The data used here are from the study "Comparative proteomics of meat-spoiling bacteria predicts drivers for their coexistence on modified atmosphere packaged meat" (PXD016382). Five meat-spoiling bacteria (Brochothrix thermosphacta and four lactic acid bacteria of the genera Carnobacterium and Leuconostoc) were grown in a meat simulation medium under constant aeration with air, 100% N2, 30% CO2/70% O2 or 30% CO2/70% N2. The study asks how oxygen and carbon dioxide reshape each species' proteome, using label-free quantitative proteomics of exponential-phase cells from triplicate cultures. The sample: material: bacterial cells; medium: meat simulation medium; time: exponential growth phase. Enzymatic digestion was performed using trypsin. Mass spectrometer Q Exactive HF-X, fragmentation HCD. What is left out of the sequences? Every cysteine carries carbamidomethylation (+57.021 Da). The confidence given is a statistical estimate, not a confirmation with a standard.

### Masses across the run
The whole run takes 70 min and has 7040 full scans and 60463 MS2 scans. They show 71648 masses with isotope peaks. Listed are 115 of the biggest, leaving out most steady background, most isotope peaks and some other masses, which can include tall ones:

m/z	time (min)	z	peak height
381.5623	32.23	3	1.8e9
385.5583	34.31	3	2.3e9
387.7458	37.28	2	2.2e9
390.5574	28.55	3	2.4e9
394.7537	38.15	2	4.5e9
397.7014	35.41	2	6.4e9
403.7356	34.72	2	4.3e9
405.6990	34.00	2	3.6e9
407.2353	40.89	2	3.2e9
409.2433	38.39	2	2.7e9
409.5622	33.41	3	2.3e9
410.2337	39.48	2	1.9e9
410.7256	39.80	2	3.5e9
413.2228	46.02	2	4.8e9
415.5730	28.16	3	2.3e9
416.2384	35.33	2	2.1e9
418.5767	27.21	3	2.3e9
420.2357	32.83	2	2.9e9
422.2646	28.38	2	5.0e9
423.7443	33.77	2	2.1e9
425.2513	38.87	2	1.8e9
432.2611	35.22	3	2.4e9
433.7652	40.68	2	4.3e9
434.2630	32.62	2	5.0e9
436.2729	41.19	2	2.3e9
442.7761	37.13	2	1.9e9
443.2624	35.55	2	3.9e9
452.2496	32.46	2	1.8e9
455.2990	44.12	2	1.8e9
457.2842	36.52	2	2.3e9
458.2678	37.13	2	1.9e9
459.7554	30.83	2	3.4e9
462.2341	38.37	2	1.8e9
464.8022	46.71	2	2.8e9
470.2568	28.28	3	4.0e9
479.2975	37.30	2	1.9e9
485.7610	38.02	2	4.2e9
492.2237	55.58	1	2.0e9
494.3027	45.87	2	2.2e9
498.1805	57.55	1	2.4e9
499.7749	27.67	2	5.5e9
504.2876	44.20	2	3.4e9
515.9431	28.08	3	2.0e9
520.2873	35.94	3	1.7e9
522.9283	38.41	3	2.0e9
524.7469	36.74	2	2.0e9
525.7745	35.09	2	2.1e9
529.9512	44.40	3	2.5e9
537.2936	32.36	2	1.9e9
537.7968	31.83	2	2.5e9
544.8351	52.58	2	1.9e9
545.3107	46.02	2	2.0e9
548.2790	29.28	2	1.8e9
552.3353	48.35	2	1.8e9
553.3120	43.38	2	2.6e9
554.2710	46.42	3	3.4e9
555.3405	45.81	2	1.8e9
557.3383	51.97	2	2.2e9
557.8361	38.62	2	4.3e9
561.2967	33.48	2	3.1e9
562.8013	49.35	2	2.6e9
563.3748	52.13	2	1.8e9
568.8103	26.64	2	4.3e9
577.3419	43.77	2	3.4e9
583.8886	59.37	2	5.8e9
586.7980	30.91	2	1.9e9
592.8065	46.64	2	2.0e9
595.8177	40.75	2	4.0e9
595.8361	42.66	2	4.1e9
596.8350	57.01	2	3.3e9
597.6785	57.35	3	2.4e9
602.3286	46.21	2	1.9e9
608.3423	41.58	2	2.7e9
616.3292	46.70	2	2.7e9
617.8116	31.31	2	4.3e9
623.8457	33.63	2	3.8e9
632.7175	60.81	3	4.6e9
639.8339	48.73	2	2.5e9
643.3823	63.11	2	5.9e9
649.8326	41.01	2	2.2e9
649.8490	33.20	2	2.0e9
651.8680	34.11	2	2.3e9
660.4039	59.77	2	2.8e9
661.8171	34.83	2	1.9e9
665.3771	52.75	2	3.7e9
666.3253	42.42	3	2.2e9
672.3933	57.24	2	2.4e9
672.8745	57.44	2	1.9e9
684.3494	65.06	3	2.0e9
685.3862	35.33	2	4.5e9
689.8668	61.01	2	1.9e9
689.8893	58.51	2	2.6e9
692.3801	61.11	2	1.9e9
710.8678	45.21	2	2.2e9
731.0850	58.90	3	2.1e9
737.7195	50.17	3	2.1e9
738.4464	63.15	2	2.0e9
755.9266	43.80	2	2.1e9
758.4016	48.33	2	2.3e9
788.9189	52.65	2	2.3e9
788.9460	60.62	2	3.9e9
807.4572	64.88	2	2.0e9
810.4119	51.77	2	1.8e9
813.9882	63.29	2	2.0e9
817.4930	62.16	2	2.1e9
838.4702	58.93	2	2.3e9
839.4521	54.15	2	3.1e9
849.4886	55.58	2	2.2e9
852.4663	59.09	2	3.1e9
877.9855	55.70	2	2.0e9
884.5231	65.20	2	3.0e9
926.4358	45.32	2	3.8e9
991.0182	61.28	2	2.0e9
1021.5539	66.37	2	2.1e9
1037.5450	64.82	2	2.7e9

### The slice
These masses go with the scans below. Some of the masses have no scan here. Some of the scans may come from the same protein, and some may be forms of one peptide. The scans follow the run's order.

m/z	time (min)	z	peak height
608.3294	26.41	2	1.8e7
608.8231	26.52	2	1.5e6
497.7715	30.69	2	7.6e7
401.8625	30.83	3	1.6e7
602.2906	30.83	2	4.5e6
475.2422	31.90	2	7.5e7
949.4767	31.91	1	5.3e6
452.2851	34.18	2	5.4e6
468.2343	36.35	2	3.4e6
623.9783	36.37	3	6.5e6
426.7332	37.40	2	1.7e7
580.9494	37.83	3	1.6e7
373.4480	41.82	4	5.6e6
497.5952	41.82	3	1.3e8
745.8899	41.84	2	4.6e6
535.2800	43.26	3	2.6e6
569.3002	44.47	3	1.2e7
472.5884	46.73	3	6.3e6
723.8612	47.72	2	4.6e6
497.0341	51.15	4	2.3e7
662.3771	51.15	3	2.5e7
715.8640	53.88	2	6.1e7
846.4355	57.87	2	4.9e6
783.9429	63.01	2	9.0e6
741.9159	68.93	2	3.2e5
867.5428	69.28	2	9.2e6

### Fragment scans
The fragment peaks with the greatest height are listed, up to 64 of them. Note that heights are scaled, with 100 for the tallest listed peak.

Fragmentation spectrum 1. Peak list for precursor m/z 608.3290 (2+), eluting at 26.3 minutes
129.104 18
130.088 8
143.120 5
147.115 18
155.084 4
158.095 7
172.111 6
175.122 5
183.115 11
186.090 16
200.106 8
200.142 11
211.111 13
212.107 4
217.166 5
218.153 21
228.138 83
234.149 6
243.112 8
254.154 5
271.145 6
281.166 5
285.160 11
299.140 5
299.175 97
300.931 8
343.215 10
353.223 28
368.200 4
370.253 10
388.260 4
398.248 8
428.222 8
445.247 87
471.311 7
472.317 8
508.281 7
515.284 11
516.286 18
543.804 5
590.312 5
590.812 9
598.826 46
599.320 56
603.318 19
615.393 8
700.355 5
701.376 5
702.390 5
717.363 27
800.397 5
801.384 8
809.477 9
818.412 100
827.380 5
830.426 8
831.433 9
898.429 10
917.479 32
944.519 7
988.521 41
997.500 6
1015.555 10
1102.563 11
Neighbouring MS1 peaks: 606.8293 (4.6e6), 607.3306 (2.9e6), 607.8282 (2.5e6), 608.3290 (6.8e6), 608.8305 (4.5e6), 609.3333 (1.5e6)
Peak identities:
- 147.115: y1 +K
- 234.149: y2 +S
- 445.247: y4 +PN
- 516.286: y5 +A
- 603.318: y6 +S
- 717.363: y7 +N
- 818.412: y8 +T
- 917.479: y9 +V
- 988.521: y10 +A
- 1102.563: y11 +N
- 228.138: b2 +IN
- 299.175: b3 +A
- 398.248: b4 +V
- 129.104: y1-H2O
- 130.088: y1-NH3
- 428.222: y4-NH3
- 800.397: y8-H2O
- 801.384: y8-NH3
- 211.111: b2-NH3
- 281.166: b3-H2O
- 200.142: a2
- 370.253: a4
- 599.320: precursor-H2O++
- 158.095: NA-CO internal
- 186.090: NA internal
- 212.107: PN internal
- 285.160: NAV internal
- 299.140: PNS internal
Ranked matches:
  INAVTNSAPNSK (prob. 99%)
From: D-alanine--D-alanyl carrier protein ligase (dltA, A0A1D2LZF9)

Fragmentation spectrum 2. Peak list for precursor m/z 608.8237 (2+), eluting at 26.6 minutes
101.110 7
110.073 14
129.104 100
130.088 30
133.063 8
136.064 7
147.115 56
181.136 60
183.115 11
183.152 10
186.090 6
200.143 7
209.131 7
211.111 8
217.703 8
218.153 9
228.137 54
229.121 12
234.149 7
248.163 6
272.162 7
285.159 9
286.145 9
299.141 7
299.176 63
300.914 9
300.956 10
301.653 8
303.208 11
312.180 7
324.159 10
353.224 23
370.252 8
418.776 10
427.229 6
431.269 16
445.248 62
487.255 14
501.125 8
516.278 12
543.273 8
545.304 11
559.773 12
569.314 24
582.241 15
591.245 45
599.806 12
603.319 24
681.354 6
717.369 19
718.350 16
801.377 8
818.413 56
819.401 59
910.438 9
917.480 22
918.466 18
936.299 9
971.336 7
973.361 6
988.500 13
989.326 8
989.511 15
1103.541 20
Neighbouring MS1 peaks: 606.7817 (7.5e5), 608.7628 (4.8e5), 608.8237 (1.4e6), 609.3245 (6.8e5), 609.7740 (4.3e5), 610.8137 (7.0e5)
Relative to scan 1, the neutral mass is about 0.99 Da heavier. Recurring here: that scan's b2, b3, y1, y2, y4 and y6. Moved by the same mass: scan 1's y7 to 718.350, y8 to 819.401, y9 to 918.466, y10 to 989.511, y11 to 1103.541.
Peak identities:
- 147.115: y1 +K
- 234.149: y2 +S
- 445.248: y4 +PN
- 603.319: y6 +SA
- 718.350: y7 +N[Deamidated]
- 819.401: y8 +T
- 918.466: y9 +V
- 989.511: y10 +A
- 1103.541: y11 +N
- 228.137: b2 +IN
- 299.176: b3 +A
- 129.104: y1-H2O
- 130.088: y1-NH3
- 543.273: y11-H2O++
- 211.111: b2-NH3
- 200.143: a2
- 272.162: AVT internal
- 285.159: NAV internal
- 299.141: PNS internal
- 101.110: Imm-K
Ranked matches:
  INAVTN[Deamidated]SAPNSK (prob. 95%)
From: D-alanine--D-alanyl carrier protein ligase (dltA, A0A1D2LZF9)

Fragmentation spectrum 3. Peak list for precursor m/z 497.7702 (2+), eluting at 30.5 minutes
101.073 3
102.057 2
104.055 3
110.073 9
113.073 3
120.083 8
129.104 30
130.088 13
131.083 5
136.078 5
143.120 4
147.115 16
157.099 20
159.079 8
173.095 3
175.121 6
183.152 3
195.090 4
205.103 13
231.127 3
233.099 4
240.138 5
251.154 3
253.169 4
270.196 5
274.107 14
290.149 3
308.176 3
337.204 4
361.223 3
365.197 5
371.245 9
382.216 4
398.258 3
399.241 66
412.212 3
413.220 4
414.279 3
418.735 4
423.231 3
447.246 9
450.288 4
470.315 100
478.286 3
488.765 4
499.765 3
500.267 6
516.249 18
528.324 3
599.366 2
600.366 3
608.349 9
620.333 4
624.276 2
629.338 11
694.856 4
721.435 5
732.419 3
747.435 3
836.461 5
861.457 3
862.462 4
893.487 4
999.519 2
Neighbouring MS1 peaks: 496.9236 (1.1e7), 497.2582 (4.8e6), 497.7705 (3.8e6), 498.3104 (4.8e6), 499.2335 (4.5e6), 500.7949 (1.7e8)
Peak identities:
- 147.115: y1 +K
- 423.231: y3 +FE
- 608.349: y5 +GK
- 721.435: y6 +L
- 361.223: y6++
- 836.461: y7 +D
- 418.735: y7++
- 893.487: y8 +G
- 447.246: y8++
- 159.079: b2 +TG
- 274.107: b3 +D
- 129.104: y1-H2O
- 130.088: y1-NH3
- 131.083: a2
- 488.765: precursor-H2O++
- 102.057: Imm-E
- 120.083: Imm-F
Ranked matches:
  TGDLGKFEK (prob. 99%)
From: D-alanine--D-alanyl carrier protein ligase (dltA, A0A1D2LZF9)

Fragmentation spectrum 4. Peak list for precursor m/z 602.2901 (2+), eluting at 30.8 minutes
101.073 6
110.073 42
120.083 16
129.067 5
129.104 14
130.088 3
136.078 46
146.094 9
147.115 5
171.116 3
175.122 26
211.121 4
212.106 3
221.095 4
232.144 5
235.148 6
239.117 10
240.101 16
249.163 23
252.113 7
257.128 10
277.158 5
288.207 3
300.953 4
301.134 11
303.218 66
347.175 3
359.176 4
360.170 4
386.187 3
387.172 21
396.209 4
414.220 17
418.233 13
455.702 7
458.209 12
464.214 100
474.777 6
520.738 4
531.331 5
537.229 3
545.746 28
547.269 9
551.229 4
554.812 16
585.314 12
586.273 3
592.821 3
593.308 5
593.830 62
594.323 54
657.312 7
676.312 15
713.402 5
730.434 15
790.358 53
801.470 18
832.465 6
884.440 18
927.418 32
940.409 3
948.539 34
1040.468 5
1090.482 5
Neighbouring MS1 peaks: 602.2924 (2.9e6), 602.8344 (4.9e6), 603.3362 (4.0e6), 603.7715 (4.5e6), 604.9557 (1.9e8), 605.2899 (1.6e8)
Peak identities:
- 175.122: y1 +R
- 232.144: y2 +G
- 547.269: y4 +EW
- 676.312: y5 +E
- 790.358: y6 +N
- 927.418: y7 +H
- 464.214: y7++
- 1090.482: y8 +Y
- 545.746: y8++
- 277.158: b2 +IY
- 414.220: b3 +H
- 657.312: b5 +NE
- 387.172: y6-NH3++
- 455.702: y7-NH3++
- 537.229: y8-NH3++
- 396.209: b3-H2O
- 249.163: a2
- 252.113: HN internal
- 301.134: YH internal
- 110.073: Imm-H
- 136.078: Imm-Y
Ranked matches:
  IYHNEEWGR (prob. 99%)
From: 3-methyl-adenine DNA glycosylase I, constitutive (tag, A0A1D2K642)
Likely also present: QQFAQAIDKR (2+), giving b2 257.128, y2 303.218, y4 531.331, y6 730.434, y7 801.470, y8 948.539

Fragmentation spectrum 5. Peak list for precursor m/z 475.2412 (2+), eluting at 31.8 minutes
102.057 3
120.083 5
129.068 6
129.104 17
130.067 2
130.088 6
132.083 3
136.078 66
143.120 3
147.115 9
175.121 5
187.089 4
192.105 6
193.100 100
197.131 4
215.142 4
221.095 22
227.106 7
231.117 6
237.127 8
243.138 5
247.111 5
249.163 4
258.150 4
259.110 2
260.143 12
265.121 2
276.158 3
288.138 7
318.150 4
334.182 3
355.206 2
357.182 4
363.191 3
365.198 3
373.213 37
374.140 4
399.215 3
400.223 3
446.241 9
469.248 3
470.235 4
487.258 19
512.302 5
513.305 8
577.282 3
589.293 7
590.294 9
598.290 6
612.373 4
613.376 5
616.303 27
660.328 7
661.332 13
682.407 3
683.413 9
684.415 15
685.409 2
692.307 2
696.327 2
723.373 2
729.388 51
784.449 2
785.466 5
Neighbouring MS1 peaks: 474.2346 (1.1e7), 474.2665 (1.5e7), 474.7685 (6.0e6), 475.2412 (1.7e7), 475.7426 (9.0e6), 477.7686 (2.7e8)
Peak identities:
- 147.115: y1 +K
- 276.158: y2 +E
- 373.213: y3 +P
- 487.258: y4 +N
- 616.303: y5 +E
- 729.388: y6 +L
- 365.198: y6++
- 221.095: b2 +GY
- 334.182: b3 +L
- 129.104: y1-H2O
- 130.088: y1-NH3
- 258.150: y2-H2O
- 355.206: y3-H2O
- 469.248: y4-H2O
- 470.235: y4-NH3
- 598.290: y5-H2O
- 193.100: a2
- 215.142: LE-CO internal
- 227.106: PE internal
- 243.138: LE internal
- 357.182: LEN internal
- 102.057: Imm-E
- 136.078: Imm-Y
Ranked matches:
  GYLENPEK (prob. 99%)
From: D-alanine--D-alanyl carrier protein ligase (dltA, A0A1D2LZF9)

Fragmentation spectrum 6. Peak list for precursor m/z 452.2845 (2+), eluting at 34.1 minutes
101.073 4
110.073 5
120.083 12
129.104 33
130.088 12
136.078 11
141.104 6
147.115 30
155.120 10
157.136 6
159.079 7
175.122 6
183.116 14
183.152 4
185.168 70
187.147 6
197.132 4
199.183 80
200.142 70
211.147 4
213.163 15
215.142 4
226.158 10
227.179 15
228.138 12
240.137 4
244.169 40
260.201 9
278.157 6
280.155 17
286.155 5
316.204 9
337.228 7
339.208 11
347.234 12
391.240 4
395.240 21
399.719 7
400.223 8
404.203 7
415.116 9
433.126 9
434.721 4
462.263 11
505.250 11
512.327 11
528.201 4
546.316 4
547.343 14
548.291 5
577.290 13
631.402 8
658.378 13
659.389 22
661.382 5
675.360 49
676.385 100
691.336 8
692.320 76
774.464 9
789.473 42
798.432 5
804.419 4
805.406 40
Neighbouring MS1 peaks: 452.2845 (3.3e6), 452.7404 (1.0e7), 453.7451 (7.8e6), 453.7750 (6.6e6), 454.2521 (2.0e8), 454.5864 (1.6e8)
Peak identities:
- 147.115: y1 +K
- 244.169: y2 +P
- 391.240: y3 +F
- 547.343: y4 +R
- 676.385: y5 +E
- 789.473: y6 +I
- 395.240: y6++
- 227.179: b2 +LI
- 512.327: b4 +ER
- 129.104: y1-H2O
- 130.088: y1-NH3
- 226.158: y2-H2O
- 658.378: y5-H2O
- 199.183: a2
- 120.083: Imm-F
Ranked matches:
  LIERFPK via the M+1 peak (prob. 99%)
From: D-alanine--D-alanyl carrier protein ligase (dltA, A0A1D2LZF9)

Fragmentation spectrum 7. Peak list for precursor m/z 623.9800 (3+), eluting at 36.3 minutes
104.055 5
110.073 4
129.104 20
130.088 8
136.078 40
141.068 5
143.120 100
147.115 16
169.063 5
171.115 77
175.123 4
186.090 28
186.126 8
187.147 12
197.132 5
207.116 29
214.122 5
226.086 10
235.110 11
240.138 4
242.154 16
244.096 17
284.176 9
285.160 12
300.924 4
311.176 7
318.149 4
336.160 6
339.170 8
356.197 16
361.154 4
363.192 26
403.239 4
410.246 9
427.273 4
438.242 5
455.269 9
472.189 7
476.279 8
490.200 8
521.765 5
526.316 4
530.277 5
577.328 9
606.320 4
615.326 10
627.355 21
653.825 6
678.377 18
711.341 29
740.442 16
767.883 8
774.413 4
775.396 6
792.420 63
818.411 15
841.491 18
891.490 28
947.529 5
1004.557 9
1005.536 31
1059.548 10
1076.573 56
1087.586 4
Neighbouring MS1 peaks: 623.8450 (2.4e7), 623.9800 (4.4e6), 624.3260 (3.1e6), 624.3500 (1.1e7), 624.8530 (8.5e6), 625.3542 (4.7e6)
Peak identities:
- 147.115: y1 +K
- 653.825: y11++
- 711.341: y12++ +N[Deamidated]
- 767.883: y13++ +I
- 818.411: y14++ +T
- 235.110: b2 +AY
- 336.160: b3 +T
- 129.104: y1-H2O
- 130.088: y1-NH3
- 792.420: y6-NH3
- 318.149: b3-H2O
- 207.116: a2
- 110.073: Imm-H
- 136.078: Imm-Y
Ranked matches:
  AYTIN[Deamidated]GESHSYEELKK (prob. 75%)
  anything else (prob. 25%)
From: D-alanine--D-alanyl carrier protein ligase (dltA, A0A1D2LZF9), if the peptide is right

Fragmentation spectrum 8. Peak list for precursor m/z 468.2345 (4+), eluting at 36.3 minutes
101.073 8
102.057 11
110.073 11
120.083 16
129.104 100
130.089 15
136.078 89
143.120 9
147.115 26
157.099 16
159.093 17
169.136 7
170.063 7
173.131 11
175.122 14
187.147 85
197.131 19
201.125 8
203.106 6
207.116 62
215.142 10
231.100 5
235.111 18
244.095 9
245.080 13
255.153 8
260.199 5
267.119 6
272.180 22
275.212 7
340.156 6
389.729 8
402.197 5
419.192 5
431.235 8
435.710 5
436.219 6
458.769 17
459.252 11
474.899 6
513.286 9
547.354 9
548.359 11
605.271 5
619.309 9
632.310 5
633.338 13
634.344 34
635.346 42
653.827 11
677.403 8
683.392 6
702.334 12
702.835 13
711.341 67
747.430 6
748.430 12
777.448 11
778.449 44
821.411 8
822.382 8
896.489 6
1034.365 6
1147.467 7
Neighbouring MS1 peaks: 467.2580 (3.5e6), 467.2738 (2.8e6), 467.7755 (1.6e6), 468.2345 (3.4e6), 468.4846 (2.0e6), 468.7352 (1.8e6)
Peak identities:
- 147.115: y1 +K
- 275.212: y2 +K
- 896.489: y7
- 653.827: y11++
- 436.219: y11+++
- 711.341: y12++ +N[Deamidated]
- 235.111: b2 +AY
- 129.104: y1-H2O
- 130.089: y1-NH3
- 702.334: y12-H2O++
- 431.235: b4-H2O
- 207.116: a2
- 102.057: Imm-E
- 110.073: Imm-H
- 136.078: Imm-Y
- 702.835: y12-H2O++ iso1
Ranked matches:
  AYTIN[Deamidated]GESHSYEELKK (prob. 65%)
  anything else (prob. 35%)
From: D-alanine--D-alanyl carrier protein ligase (dltA, A0A1D2LZF9), if the peptide is right

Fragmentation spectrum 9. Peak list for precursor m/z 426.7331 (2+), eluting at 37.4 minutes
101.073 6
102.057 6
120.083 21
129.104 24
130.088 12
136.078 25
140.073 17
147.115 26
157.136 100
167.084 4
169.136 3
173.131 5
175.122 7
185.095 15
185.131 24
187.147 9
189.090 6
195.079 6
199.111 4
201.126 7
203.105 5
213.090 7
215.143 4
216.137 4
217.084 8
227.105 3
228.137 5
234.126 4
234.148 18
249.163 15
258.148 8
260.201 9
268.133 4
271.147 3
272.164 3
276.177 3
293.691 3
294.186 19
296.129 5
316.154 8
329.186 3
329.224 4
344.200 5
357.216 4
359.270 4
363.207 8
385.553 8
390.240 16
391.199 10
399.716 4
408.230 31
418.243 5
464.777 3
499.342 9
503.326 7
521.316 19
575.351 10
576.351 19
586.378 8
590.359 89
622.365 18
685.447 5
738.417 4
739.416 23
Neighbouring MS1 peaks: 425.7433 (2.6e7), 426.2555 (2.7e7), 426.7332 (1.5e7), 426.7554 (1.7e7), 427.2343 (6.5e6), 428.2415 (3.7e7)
Peak identities:
- 147.115: y1 +K
- 294.186: y2 +F
- 408.230: y3 +N
- 521.316: y4 +L
- 622.365: y5 +T
- 129.104: y1-H2O
- 130.088: y1-NH3
- 276.177: y2-H2O
- 391.199: y3-NH3
- 213.090: b2-H2O
- 102.057: a1
- 203.105: a2
- 329.186: TLN internal
- 120.083: Imm-F
Ranked matches:
  ETTLNFK (prob. 99%)
From: D-alanine--D-alanyl carrier protein ligase (dltA, A0A1D2LZF9)

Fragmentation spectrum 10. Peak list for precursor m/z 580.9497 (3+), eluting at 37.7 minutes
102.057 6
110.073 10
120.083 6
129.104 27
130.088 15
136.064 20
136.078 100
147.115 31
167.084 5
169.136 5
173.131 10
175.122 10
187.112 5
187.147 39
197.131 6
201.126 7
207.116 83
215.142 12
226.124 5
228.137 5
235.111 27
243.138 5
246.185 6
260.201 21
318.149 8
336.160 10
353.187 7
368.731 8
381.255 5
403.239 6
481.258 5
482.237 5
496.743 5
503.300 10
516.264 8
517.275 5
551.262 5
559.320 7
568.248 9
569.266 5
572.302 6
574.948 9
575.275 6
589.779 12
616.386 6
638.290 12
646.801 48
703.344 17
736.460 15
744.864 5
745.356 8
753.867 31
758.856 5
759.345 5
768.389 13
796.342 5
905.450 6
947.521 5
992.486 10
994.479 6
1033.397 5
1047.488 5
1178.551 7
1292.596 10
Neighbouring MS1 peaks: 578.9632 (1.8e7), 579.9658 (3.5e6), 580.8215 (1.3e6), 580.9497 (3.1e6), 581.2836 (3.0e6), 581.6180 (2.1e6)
Peak identities:
- 147.115: y1 +K
- 260.201: y2 +L
- 768.389: y6
- 905.450: y7 +H
- 992.486: y8 +S
- 496.743: y8++
- 1178.551: y10 +GE
- 589.779: y10++
- 1292.596: y11 +N
- 646.801: y11++
- 703.344: y12++ +I
- 753.867: y13++ +T
- 235.111: b2 +AY
- 336.160: b3 +T
- 129.104: y1-H2O
- 130.088: y1-NH3
- 638.290: y11-NH3++
- 744.864: y13-H2O++
- 745.356: y13-NH3++
- 318.149: b3-H2O
- 207.116: a2
- 574.948: precursor-H2O+++
- 575.275: precursor-NH3+++
- 187.147: TI-CO internal
- 197.131: TI-H2O internal
- 215.142: TI internal
- 228.137: IN internal
- 243.138: EL internal
- 102.057: Imm-E
- 110.073: Imm-H
- 136.078: Imm-Y
Ranked matches:
  AYTINGESHSYEELK (prob. 99%)
From: D-alanine--D-alanyl carrier protein ligase (dltA, A0A1D2LZF9)

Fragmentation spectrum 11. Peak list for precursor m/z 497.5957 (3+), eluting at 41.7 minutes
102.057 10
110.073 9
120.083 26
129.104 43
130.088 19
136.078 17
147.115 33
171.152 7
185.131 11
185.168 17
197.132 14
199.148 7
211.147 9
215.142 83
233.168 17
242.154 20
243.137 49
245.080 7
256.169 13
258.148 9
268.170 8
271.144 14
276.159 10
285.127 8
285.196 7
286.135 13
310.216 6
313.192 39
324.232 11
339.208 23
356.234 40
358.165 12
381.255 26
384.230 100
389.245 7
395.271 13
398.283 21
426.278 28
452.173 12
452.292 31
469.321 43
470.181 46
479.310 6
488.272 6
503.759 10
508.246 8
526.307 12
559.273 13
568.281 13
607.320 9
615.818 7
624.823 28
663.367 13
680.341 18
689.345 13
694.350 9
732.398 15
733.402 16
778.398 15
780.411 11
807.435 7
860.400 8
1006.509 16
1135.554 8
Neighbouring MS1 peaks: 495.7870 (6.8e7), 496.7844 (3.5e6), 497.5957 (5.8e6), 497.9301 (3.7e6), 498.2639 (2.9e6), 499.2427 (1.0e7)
Peak identities:
- 147.115: y1 +K
- 276.159: y2 +E
- 389.245: y3 +L
- 526.307: y4 +H
- 663.367: y5 +H
- 778.398: y6 +D
- 1006.509: y8 +DI
- 503.759: y8++
- 1135.554: y9 +E
- 568.281: y9++
- 624.823: y10++ +L
- 689.345: y11++ +E
- 243.137: b2 +IE
- 129.104: y1-H2O
- 130.088: y1-NH3
- 258.148: y2-H2O
- 559.273: y9-H2O++
- 615.818: y10-H2O++
- 680.341: y11-H2O++
- 215.142: a2
- 358.165: LED internal
- 102.057: Imm-E
- 110.073: Imm-H
Ranked matches:
  IELEDIDHHLEK (prob. 99%)
From: D-alanine--D-alanyl carrier protein ligase (dltA, A0A1D2LZF9)

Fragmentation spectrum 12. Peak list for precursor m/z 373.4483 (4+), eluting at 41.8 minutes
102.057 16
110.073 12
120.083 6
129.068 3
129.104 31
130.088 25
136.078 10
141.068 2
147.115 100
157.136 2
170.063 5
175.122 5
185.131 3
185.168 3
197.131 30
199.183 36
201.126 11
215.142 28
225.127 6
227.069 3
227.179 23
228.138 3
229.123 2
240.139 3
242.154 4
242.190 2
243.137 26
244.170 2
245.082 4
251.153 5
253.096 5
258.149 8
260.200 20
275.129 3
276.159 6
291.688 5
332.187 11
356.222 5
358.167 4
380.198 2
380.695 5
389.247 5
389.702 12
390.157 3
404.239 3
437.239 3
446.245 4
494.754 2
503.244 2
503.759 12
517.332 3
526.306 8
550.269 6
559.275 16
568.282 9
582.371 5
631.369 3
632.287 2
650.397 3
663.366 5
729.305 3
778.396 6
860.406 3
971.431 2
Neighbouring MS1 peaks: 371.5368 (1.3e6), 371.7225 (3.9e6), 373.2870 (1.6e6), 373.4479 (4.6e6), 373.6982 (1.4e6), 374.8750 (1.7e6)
The same neutral mass as scan 11, at another charge and at about the same time. Shared peaks include that scan's y1, y2, y3, y4, y5, y6, y8++ and y9++.
Peak identities:
- 147.115: y1 +K
- 276.159: y2 +E
- 389.247: y3 +L
- 526.306: y4 +H
- 663.366: y5 +H
- 332.187: y5++
- 778.396: y6 +D
- 389.702: y6++
- 446.245: y7++ +I
- 503.759: y8++ +D
- 568.282: y9++ +E
- 243.137: b2 +IE
- 356.222: b3 +L
- 129.104: y1-H2O
- 130.088: y1-NH3
- 258.149: y2-H2O
- 380.695: y6-H2O++
- 437.239: y7-H2O++
- 494.754: y8-H2O++
- 559.275: y9-H2O++
- 225.127: b2-H2O
- 215.142: a2
- 201.126: DI-CO internal
- 227.069: ED-H2O internal
- 229.123: DI internal
- 245.082: ED internal
- 251.153: HL internal
- 253.096: DH internal
- 275.129: HH internal
- 358.167: LED internal
- 380.198: HLE internal
- 390.157: DHH internal
- 503.244: IDHH internal
- 102.057: Imm-E
- 110.073: Imm-H
Ranked matches:
  IELEDIDHHLEK (prob. 99%)
From: D-alanine--D-alanyl carrier protein ligase (dltA, A0A1D2LZF9)

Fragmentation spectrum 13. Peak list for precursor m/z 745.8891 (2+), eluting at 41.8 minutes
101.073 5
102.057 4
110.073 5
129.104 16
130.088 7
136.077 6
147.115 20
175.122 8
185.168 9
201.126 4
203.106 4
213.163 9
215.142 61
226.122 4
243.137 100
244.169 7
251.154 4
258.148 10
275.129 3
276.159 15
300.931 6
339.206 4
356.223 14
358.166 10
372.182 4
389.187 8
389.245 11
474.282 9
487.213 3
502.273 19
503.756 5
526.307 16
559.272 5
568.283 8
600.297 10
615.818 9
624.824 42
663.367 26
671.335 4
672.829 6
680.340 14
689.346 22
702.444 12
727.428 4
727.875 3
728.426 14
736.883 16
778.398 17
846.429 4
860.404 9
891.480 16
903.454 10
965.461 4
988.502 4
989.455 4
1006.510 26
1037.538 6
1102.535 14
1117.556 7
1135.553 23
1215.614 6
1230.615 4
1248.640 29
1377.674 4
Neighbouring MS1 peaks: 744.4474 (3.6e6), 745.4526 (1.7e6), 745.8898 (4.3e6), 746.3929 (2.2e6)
Same neutral mass as scan 12, in a different charge state and at about the same time. The peaks in common include scan 12's y1, y2, y3, y4, y5, y6, y8++ and y9++.
Peak identities:
- 147.115: y1 +K
- 276.159: y2 +E
- 389.245: y3 +L
- 526.307: y4 +H
- 663.367: y5 +H
- 778.398: y6 +D
- 891.480: y7 +I
- 1006.510: y8 +D
- 503.756: y8++
- 1135.553: y9 +E
- 568.283: y9++
- 1248.640: y10 +L
- 624.824: y10++
- 1377.674: y11 +E
- 689.346: y11++
- 243.137: b2 +IE
- 356.223: b3 +L
- 600.297: b5 +ED
- 1102.535: b9
- 1215.614: b10 +L
- 672.829: b11++ +E
- 129.104: y1-H2O
- 130.088: y1-NH3
- 258.148: y2-H2O
- 988.502: y8-H2O
- 559.272: y9-H2O++
- 615.818: y10-H2O++
- 680.340: y11-H2O++
- 215.142: a2
- 736.883: precursor-H2O++
- 251.154: HL internal
- 275.129: HH internal
- 358.166: LED internal
- 372.182: ELE internal
- 487.213: ELED internal
- 102.057: Imm-E
- 110.073: Imm-H
Ranked matches:
  IELEDIDHHLEK (prob. 99%)
From: D-alanine--D-alanyl carrier protein ligase (dltA, A0A1D2LZF9)

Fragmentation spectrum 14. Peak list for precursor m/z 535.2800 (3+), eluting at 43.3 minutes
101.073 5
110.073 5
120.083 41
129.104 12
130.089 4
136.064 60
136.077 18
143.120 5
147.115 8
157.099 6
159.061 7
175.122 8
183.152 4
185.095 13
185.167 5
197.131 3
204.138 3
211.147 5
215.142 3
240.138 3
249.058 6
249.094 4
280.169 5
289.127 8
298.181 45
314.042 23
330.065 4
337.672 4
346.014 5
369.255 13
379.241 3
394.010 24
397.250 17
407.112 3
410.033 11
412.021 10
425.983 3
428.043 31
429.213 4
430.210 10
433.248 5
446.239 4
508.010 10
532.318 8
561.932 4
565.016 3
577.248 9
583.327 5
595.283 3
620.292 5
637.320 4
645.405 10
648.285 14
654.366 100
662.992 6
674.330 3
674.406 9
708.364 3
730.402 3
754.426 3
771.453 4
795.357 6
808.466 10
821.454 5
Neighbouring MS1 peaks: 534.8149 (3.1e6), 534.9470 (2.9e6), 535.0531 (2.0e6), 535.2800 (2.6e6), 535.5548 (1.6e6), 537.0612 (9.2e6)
Peak identities:
- 147.115: y1 +K
- 433.248: y4 +NTA
- 532.318: y5 +V
- 645.405: y6 +L
- 808.466: y7 +Y
- 430.210: b4
- 577.248: b5 +M[Oxidation]
- 289.127: b5++
- 648.285: b6 +A
- 795.357: b7 +F
- 129.104: y1-H2O
- 130.089: y1-NH3
- 620.292: a6
- 120.083: Imm-F
- 136.077: Imm-Y
Ranked matches:
  RSDAM[Oxidation]AFYLVNTAK via the M+1 peak (prob. 99%)
From: D-alanine--D-alanyl carrier protein ligase (dltA, A0A1D2LZF9)

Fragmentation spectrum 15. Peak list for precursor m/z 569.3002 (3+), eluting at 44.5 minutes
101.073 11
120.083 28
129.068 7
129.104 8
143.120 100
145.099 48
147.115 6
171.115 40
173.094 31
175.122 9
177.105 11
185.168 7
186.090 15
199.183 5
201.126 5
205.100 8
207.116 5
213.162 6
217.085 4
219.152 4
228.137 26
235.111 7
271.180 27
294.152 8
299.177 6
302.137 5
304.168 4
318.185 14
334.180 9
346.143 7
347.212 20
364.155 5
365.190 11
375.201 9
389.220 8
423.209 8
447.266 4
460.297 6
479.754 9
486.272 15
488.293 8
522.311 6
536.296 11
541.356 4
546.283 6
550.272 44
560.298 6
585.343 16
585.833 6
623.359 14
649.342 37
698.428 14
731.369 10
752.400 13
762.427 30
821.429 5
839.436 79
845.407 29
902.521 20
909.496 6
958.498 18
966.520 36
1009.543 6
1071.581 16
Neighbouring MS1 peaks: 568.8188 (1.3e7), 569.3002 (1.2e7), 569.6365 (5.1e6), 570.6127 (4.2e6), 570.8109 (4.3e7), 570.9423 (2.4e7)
Peak identities:
- 175.122: y1 +R
- 546.283: y4 +HAY
- 731.369: y6 +GQ
- 845.407: y7 +N
- 423.209: y7++
- 958.498: y8 +I
- 479.754: y8++
- 1071.581: y9 +L
- 536.296: y9++
- 585.833: y10++ +V
- 173.094: b2 +TA
- 302.137: b3 +E
- 649.342: b12++
- 145.099: a2
- 334.180: SFV internal
- 346.143: ESF-H2O internal
- 364.155: ESF internal
- 447.266: SFVL internal
- 101.073: Imm-Q
- 120.083: Imm-F
Ranked matches:
  TAESFVLINGQHAYR (prob. 99%)
From: D-alanine--D-alanyl carrier protein ligase (dltA, A0A1D2LZF9)
Likely also present: GAGISETFTVR (2+), giving b2 129.068, b3 186.090, b4 299.177, y4 522.311, y5 623.359, y6 752.400, y7 839.436, y9 1009.543

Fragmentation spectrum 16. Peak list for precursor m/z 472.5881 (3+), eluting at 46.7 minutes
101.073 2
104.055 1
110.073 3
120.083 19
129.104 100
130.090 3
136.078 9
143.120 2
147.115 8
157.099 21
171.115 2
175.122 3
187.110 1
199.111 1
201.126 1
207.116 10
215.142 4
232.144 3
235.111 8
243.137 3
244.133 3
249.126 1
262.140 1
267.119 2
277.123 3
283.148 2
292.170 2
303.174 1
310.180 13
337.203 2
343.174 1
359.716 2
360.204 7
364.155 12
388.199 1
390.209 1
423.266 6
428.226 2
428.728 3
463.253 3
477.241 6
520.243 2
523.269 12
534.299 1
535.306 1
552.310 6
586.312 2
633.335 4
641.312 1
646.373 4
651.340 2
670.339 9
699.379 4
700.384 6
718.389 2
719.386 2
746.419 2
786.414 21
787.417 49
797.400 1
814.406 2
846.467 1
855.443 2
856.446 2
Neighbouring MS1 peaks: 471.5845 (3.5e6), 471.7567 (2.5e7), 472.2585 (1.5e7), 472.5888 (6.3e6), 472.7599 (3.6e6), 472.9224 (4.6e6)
Peak identities:
- 175.122: y1 +R
- 232.144: y2 +G
- 360.204: y3 +Q
- 523.269: y4 +Y
- 262.140: y4++
- 670.339: y5 +F
- 277.123: b2 +FE
- 520.243: b4 +KD
- 633.335: b5 +L
- 746.419: b6 +L
- 343.174: y3-NH3
- 249.126: a2
- 101.073: Imm-Q
- 120.083: Imm-F
- 136.078: Imm-Y
Ranked matches:
  FEKDLLFYQGR (prob. 99%)
From: D-alanine--D-alanyl carrier protein ligase (dltA, A0A1D2LZF9)

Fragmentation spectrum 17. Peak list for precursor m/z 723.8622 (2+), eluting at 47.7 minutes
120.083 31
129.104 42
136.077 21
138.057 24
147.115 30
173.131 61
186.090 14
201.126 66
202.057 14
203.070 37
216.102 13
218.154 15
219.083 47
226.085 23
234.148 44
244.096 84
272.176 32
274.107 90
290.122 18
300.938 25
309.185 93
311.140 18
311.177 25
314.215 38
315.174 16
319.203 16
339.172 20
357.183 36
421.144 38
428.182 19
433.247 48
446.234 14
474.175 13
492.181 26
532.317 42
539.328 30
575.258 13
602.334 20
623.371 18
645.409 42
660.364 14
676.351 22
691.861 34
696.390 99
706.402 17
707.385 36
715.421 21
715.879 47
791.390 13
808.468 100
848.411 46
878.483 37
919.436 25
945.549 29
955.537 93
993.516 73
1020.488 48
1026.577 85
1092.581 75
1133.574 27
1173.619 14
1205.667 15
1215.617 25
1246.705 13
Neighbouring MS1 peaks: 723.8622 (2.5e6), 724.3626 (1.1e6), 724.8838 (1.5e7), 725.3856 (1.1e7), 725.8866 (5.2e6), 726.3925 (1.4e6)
Peak identities:
- 147.115: y1 +K
- 218.154: y2 +A
- 319.203: y3 +T
- 433.247: y4 +N
- 532.317: y5 +V
- 645.409: y6 +L
- 808.468: y7 +Y
- 955.537: y8 +F
- 1026.577: y9 +A
- 1173.619: y10 +M[Oxidation]
- 203.070: b2 +SD
- 274.107: b3 +A
- 421.144: b4 +M[Oxidation]
- 492.181: b5 +A
- 129.104: y1-H2O
- 201.126: y2-NH3
- 428.182: b5-CH4SO
- 474.175: b5-H2O
- 575.258: b6-CH4SO
- 691.861: precursor-CH4SO++
- 290.122: AM[Oxidation]A internal
- 315.174: VNT internal
- 120.083: Imm-F
- 136.077: Imm-Y
Ranked matches:
  SDAM[Oxidation]AFYLVNTAK (prob. 99%)
From: D-alanine--D-alanyl carrier protein ligase (dltA, A0A1D2LZF9)

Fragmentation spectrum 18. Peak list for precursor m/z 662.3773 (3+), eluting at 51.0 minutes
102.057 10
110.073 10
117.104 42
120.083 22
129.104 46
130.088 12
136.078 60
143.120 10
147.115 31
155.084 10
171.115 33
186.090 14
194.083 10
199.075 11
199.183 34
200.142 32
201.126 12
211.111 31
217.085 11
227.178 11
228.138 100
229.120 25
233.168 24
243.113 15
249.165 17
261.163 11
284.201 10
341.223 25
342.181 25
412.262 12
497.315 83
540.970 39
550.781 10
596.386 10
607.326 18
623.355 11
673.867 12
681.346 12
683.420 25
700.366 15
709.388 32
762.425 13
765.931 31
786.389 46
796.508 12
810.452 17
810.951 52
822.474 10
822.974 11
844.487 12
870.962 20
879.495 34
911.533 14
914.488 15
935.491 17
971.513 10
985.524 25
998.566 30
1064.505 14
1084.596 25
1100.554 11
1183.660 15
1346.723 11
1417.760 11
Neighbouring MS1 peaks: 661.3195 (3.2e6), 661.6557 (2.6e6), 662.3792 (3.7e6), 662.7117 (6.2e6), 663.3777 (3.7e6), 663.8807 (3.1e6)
Peak identities:
- 147.115: y1 +K
- 786.389: y6
- 914.488: y7 +K
- 985.524: y8 +A
- 1084.596: y9 +V
- 1183.660: y10 +V
- 1346.723: y11 +Y
- 673.867: y11++
- 1417.760: y12 +A
- 709.388: y12++
- 765.931: y13++ +I
- 822.474: y14++ +L
- 879.495: y15++ +N
- 228.138: b2 +VQ
- 342.181: b3 +N
- 129.104: y1-H2O
- 130.088: y1-NH3
- 211.111: b2-NH3
- 200.142: a2
- 143.120: VA-CO internal
- 171.115: VA internal
- 199.183: LI-CO internal
- 227.178: LI internal
- 243.113: QN internal
- 341.223: NLI internal
- 412.262: NLIA internal
- 102.057: Imm-E
- 110.073: Imm-H
- 120.083: Imm-F
- 136.078: Imm-Y
- 822.974: y14++ iso1
Ranked matches:
  VQNLIAYVVAKPHEFEK (prob. 99%)
From: D-alanine--D-alanyl carrier protein ligase (dltA, A0A1D2LZF9)

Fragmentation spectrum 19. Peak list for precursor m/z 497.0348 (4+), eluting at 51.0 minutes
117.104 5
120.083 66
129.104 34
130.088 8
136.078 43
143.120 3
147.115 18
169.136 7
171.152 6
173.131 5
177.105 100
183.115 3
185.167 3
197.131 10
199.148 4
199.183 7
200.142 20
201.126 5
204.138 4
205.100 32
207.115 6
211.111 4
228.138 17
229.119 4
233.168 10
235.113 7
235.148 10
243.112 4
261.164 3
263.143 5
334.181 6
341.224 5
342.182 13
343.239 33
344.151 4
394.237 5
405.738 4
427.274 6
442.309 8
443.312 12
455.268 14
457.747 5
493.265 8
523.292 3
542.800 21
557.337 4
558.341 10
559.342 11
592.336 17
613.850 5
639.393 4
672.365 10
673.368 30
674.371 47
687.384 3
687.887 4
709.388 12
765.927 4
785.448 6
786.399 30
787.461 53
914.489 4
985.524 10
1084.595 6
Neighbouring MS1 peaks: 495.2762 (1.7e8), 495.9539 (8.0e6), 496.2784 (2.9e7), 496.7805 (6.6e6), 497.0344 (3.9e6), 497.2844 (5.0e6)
Same neutral mass as scan 18, in a different charge state and at about the same time. The peaks in common include scan 18's b2, b3, y1, y7, y8, y9, y12++ and y13++.
Peak identities:
- 147.115: y1 +K
- 914.489: y7
- 457.747: y7++
- 985.524: y8 +A
- 493.265: y8++
- 1084.595: y9 +V
- 542.800: y9++
- 592.336: y10++ +V
- 709.388: y12++ +AY
- 765.927: y13++ +I
- 228.138: b2 +VQ
- 342.182: b3 +N
- 455.268: b4 +L
- 639.393: b6 +IA
- 129.104: y1-H2O
- 130.088: y1-NH3
- 211.111: b2-NH3
- 200.142: a2
- 427.274: a4
- 334.181: AYV internal
- 341.224: NLI internal
- 120.083: Imm-F
- 136.078: Imm-Y
Ranked matches:
  VQNLIAYVVAKPHEFEK (prob. 99%)
From: D-alanine--D-alanyl carrier protein ligase (dltA, A0A1D2LZF9)

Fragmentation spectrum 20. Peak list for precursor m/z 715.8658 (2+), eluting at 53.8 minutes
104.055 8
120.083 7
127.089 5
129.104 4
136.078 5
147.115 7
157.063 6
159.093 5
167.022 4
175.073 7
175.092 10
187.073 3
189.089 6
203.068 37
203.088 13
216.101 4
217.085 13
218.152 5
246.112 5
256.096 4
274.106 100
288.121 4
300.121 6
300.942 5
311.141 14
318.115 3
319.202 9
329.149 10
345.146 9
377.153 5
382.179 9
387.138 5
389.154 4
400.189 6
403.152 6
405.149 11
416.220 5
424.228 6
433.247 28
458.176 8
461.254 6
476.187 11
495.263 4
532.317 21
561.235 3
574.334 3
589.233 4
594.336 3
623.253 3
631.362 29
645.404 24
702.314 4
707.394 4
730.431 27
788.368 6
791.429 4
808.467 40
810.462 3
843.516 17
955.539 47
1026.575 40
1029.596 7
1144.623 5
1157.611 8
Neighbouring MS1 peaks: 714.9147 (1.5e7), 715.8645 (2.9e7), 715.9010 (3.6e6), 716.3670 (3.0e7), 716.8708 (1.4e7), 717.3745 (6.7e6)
Compared with scan 17, the neutral mass is about 15.99 Da lighter. Shared peaks include scan 17's y2, y3, y4, y5, y6, y7, y8 and y9. Moved by the same mass: that scan's b4 to 405.149, b5 to 476.187, y10 to 1157.611.
Peak identities:
- 147.115: y1 +K
- 218.152: y2 +A
- 319.202: y3 +T
- 433.247: y4 +N
- 532.317: y5 +V
- 645.404: y6 +L
- 808.467: y7 +Y
- 955.539: y8 +F
- 1026.575: y9 +A
- 1157.611: y10 +M
- 203.068: b2 +SD
- 274.106: b3 +A
- 405.149: b4 +M
- 476.187: b5 +A
- 623.253: b6 +F
- 129.104: y1-H2O
- 416.220: y4-NH3
- 256.096: b3-H2O
- 387.138: b4-H2O
- 458.176: b5-H2O
- 175.073: a2
- 246.112: a3
- 377.153: a4
- 175.092: AM-CO internal
- 187.073: DA internal
- 203.088: AM internal
- 216.101: NT internal
- 311.141: FY internal
- 318.115: DAM internal
- 382.179: AFY internal
- 389.154: DAMA internal
- 424.228: FYL internal
- 495.263: AFYL internal
- 104.055: Imm-M
- 120.083: Imm-F
- 136.078: Imm-Y
Ranked matches:
  SDAMAFYLVNTAK (prob. 99%)
From: D-alanine--D-alanyl carrier protein ligase (dltA, A0A1D2LZF9)

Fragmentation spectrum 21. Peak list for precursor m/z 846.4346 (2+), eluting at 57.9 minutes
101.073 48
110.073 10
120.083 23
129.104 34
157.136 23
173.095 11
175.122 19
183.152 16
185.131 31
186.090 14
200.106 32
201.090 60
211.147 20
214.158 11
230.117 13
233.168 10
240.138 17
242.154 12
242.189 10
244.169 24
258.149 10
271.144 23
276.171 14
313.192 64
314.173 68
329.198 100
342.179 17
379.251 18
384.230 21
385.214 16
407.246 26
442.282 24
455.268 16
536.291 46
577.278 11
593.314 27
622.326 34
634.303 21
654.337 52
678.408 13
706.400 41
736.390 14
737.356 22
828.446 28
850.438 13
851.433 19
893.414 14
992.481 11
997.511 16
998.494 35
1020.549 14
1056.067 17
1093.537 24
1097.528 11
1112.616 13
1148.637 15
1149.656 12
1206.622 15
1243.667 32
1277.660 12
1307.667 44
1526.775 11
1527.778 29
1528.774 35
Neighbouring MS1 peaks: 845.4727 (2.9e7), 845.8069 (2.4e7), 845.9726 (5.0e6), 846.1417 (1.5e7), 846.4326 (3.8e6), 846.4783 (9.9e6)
Peak identities:
- 175.122: y1 +R
- 329.198: y3 +PG
- 442.282: y4 +I
- 736.390: y6 +YM
- 1097.528: y9 +VM[Oxidation]D
- 1307.667: y11 +PL
- 654.337: y11++
- 201.090: b2 +AE
- 314.173: b3 +L
- 385.214: b4 +A
- 1243.667: y11-CH4SO
- 173.095: a2
Ranked matches:
  AELAPLVM[Oxidation]DYMIPGR (prob. 90%)
From: D-alanine--D-alanyl carrier protein ligase (dltA, A0A1D2LZF9)

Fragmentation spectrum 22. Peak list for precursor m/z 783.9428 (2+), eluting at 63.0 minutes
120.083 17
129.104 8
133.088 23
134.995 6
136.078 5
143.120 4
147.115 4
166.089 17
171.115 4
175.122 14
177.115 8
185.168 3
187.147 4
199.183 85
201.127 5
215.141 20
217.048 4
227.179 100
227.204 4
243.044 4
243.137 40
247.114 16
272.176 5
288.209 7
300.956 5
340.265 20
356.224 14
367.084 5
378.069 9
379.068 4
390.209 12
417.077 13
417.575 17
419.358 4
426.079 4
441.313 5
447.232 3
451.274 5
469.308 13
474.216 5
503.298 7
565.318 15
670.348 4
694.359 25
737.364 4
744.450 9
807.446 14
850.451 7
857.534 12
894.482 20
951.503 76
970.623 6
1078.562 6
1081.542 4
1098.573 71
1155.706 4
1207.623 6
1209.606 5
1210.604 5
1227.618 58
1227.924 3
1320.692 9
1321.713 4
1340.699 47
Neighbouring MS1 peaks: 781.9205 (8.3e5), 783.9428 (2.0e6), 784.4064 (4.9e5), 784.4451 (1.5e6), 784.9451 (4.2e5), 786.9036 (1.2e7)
Peak identities:
- 175.122: y1 +R
- 288.209: y2 +L
- 451.274: y3 +Y
- 565.318: y4 +N
- 694.359: y5 +E
- 807.446: y6 +I
- 894.482: y7 +S
- 951.503: y8 +G
- 1098.573: y9 +F
- 1227.618: y10 +E
- 1340.699: y11 +I
- 227.179: b2 +II
- 340.265: b3 +I
- 469.308: b4 +E
- 1081.542: y9-NH3
- 1209.606: y10-H2O
- 199.183: a2
- 441.313: a4
- 201.127: SI internal
- 215.141: IE-CO internal
- 243.137: IE internal
- 356.224: IIE internal
- 390.209: IEF internal
- 447.232: IEFG internal
- 503.298: IIEF internal
- 120.083: Imm-F
- 136.078: Imm-Y
- 1210.604: y10-H2O iso1
Ranked matches:
  IIIEFGSIENYLR (prob. 99%)
From: 3-methyl-adenine DNA glycosylase I, constitutive (tag, A0A1D2K642)

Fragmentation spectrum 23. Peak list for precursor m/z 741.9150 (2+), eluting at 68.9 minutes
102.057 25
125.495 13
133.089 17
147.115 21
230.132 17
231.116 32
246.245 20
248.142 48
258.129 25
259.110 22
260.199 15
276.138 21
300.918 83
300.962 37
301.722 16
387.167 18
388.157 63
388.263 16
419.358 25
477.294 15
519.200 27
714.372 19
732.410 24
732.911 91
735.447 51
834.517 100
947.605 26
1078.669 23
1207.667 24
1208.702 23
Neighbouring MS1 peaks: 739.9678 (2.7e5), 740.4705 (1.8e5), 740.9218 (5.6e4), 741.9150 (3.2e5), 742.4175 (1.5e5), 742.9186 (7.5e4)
Peak identities:
- 147.115: y1 +K
- 260.199: y2 +I
- 388.263: y4 +GA
- 735.447: y7 +SFL
- 834.517: y8 +V
- 947.605: y9 +I
- 276.138: b2 +QF
- 258.129: b2-H2O
- 259.110: b2-NH3
- 387.167: b3-H2O
- 388.157: b3-NH3
- 519.200: b4-NH3
- 248.142: a2
- 732.911: precursor-H2O++
- 102.057: Imm-E
Ranked matches:
  QFEMIVSFLGAIK (prob. 99%)
From: D-alanine--D-alanyl carrier protein ligase (dltA, A0A1D2LZF9)

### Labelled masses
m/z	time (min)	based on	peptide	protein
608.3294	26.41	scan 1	INAVTNSAPNSK	dltA
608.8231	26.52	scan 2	INAVTN[Deamidated]SAPNSK	dltA
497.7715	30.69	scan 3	TGDLGKFEK	dltA
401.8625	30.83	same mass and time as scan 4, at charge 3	IYHNEEWGR	tag
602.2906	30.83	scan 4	IYHNEEWGR	tag
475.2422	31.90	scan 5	GYLENPEK	dltA
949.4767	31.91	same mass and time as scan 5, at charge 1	GYLENPEK	dltA
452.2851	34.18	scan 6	LIERFPK via the M+1 peak	dltA
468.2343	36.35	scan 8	AYTIN[Deamidated]GESHSYEELKK (uncertain)	dltA, if the peptide is right
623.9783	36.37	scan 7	AYTIN[Deamidated]GESHSYEELKK (uncertain)	dltA, if the peptide is right
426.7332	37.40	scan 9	ETTLNFK	dltA
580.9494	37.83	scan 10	AYTINGESHSYEELK	dltA
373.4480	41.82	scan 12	IELEDIDHHLEK	dltA
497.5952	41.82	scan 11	IELEDIDHHLEK	dltA
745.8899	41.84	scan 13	IELEDIDHHLEK	dltA
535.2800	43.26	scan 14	RSDAM[Oxidation]AFYLVNTAK via the M+1 peak	dltA
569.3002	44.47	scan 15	TAESFVLINGQHAYR	dltA
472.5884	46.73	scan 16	FEKDLLFYQGR	dltA
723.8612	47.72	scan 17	SDAM[Oxidation]AFYLVNTAK	dltA
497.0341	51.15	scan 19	VQNLIAYVVAKPHEFEK	dltA
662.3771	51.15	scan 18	VQNLIAYVVAKPHEFEK	dltA
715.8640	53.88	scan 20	SDAMAFYLVNTAK	dltA
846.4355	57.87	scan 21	AELAPLVM[Oxidation]DYMIPGR	dltA
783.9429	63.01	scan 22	IIIEFGSIENYLR	tag
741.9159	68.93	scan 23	QFEMIVSFLGAIK	dltA
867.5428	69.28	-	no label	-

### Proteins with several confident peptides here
- Scans 1, 2, 3, 5, 6, 9, 10, 11, 12, 13, 14, 15, 16, 17, 18, 19, 20, 21 and 23: 14 peptides of D-alanine--D-alanyl carrier protein ligase (dltA, A0A1D2LZF9). These scans cover residues 7-33, 35-48, 62-74, 220-226, 282-288, 359-398, 410-421, 439-455 and 465-479 of its 505 residues. Scans 7 and 8 may belong here too.
- Scans 4 and 22: 2 peptides of 3-methyl-adenine DNA glycosylase I, constitutive (tag, A0A1D2K642). These scans cover residues 15-23 and 106-118 of its 188 residues.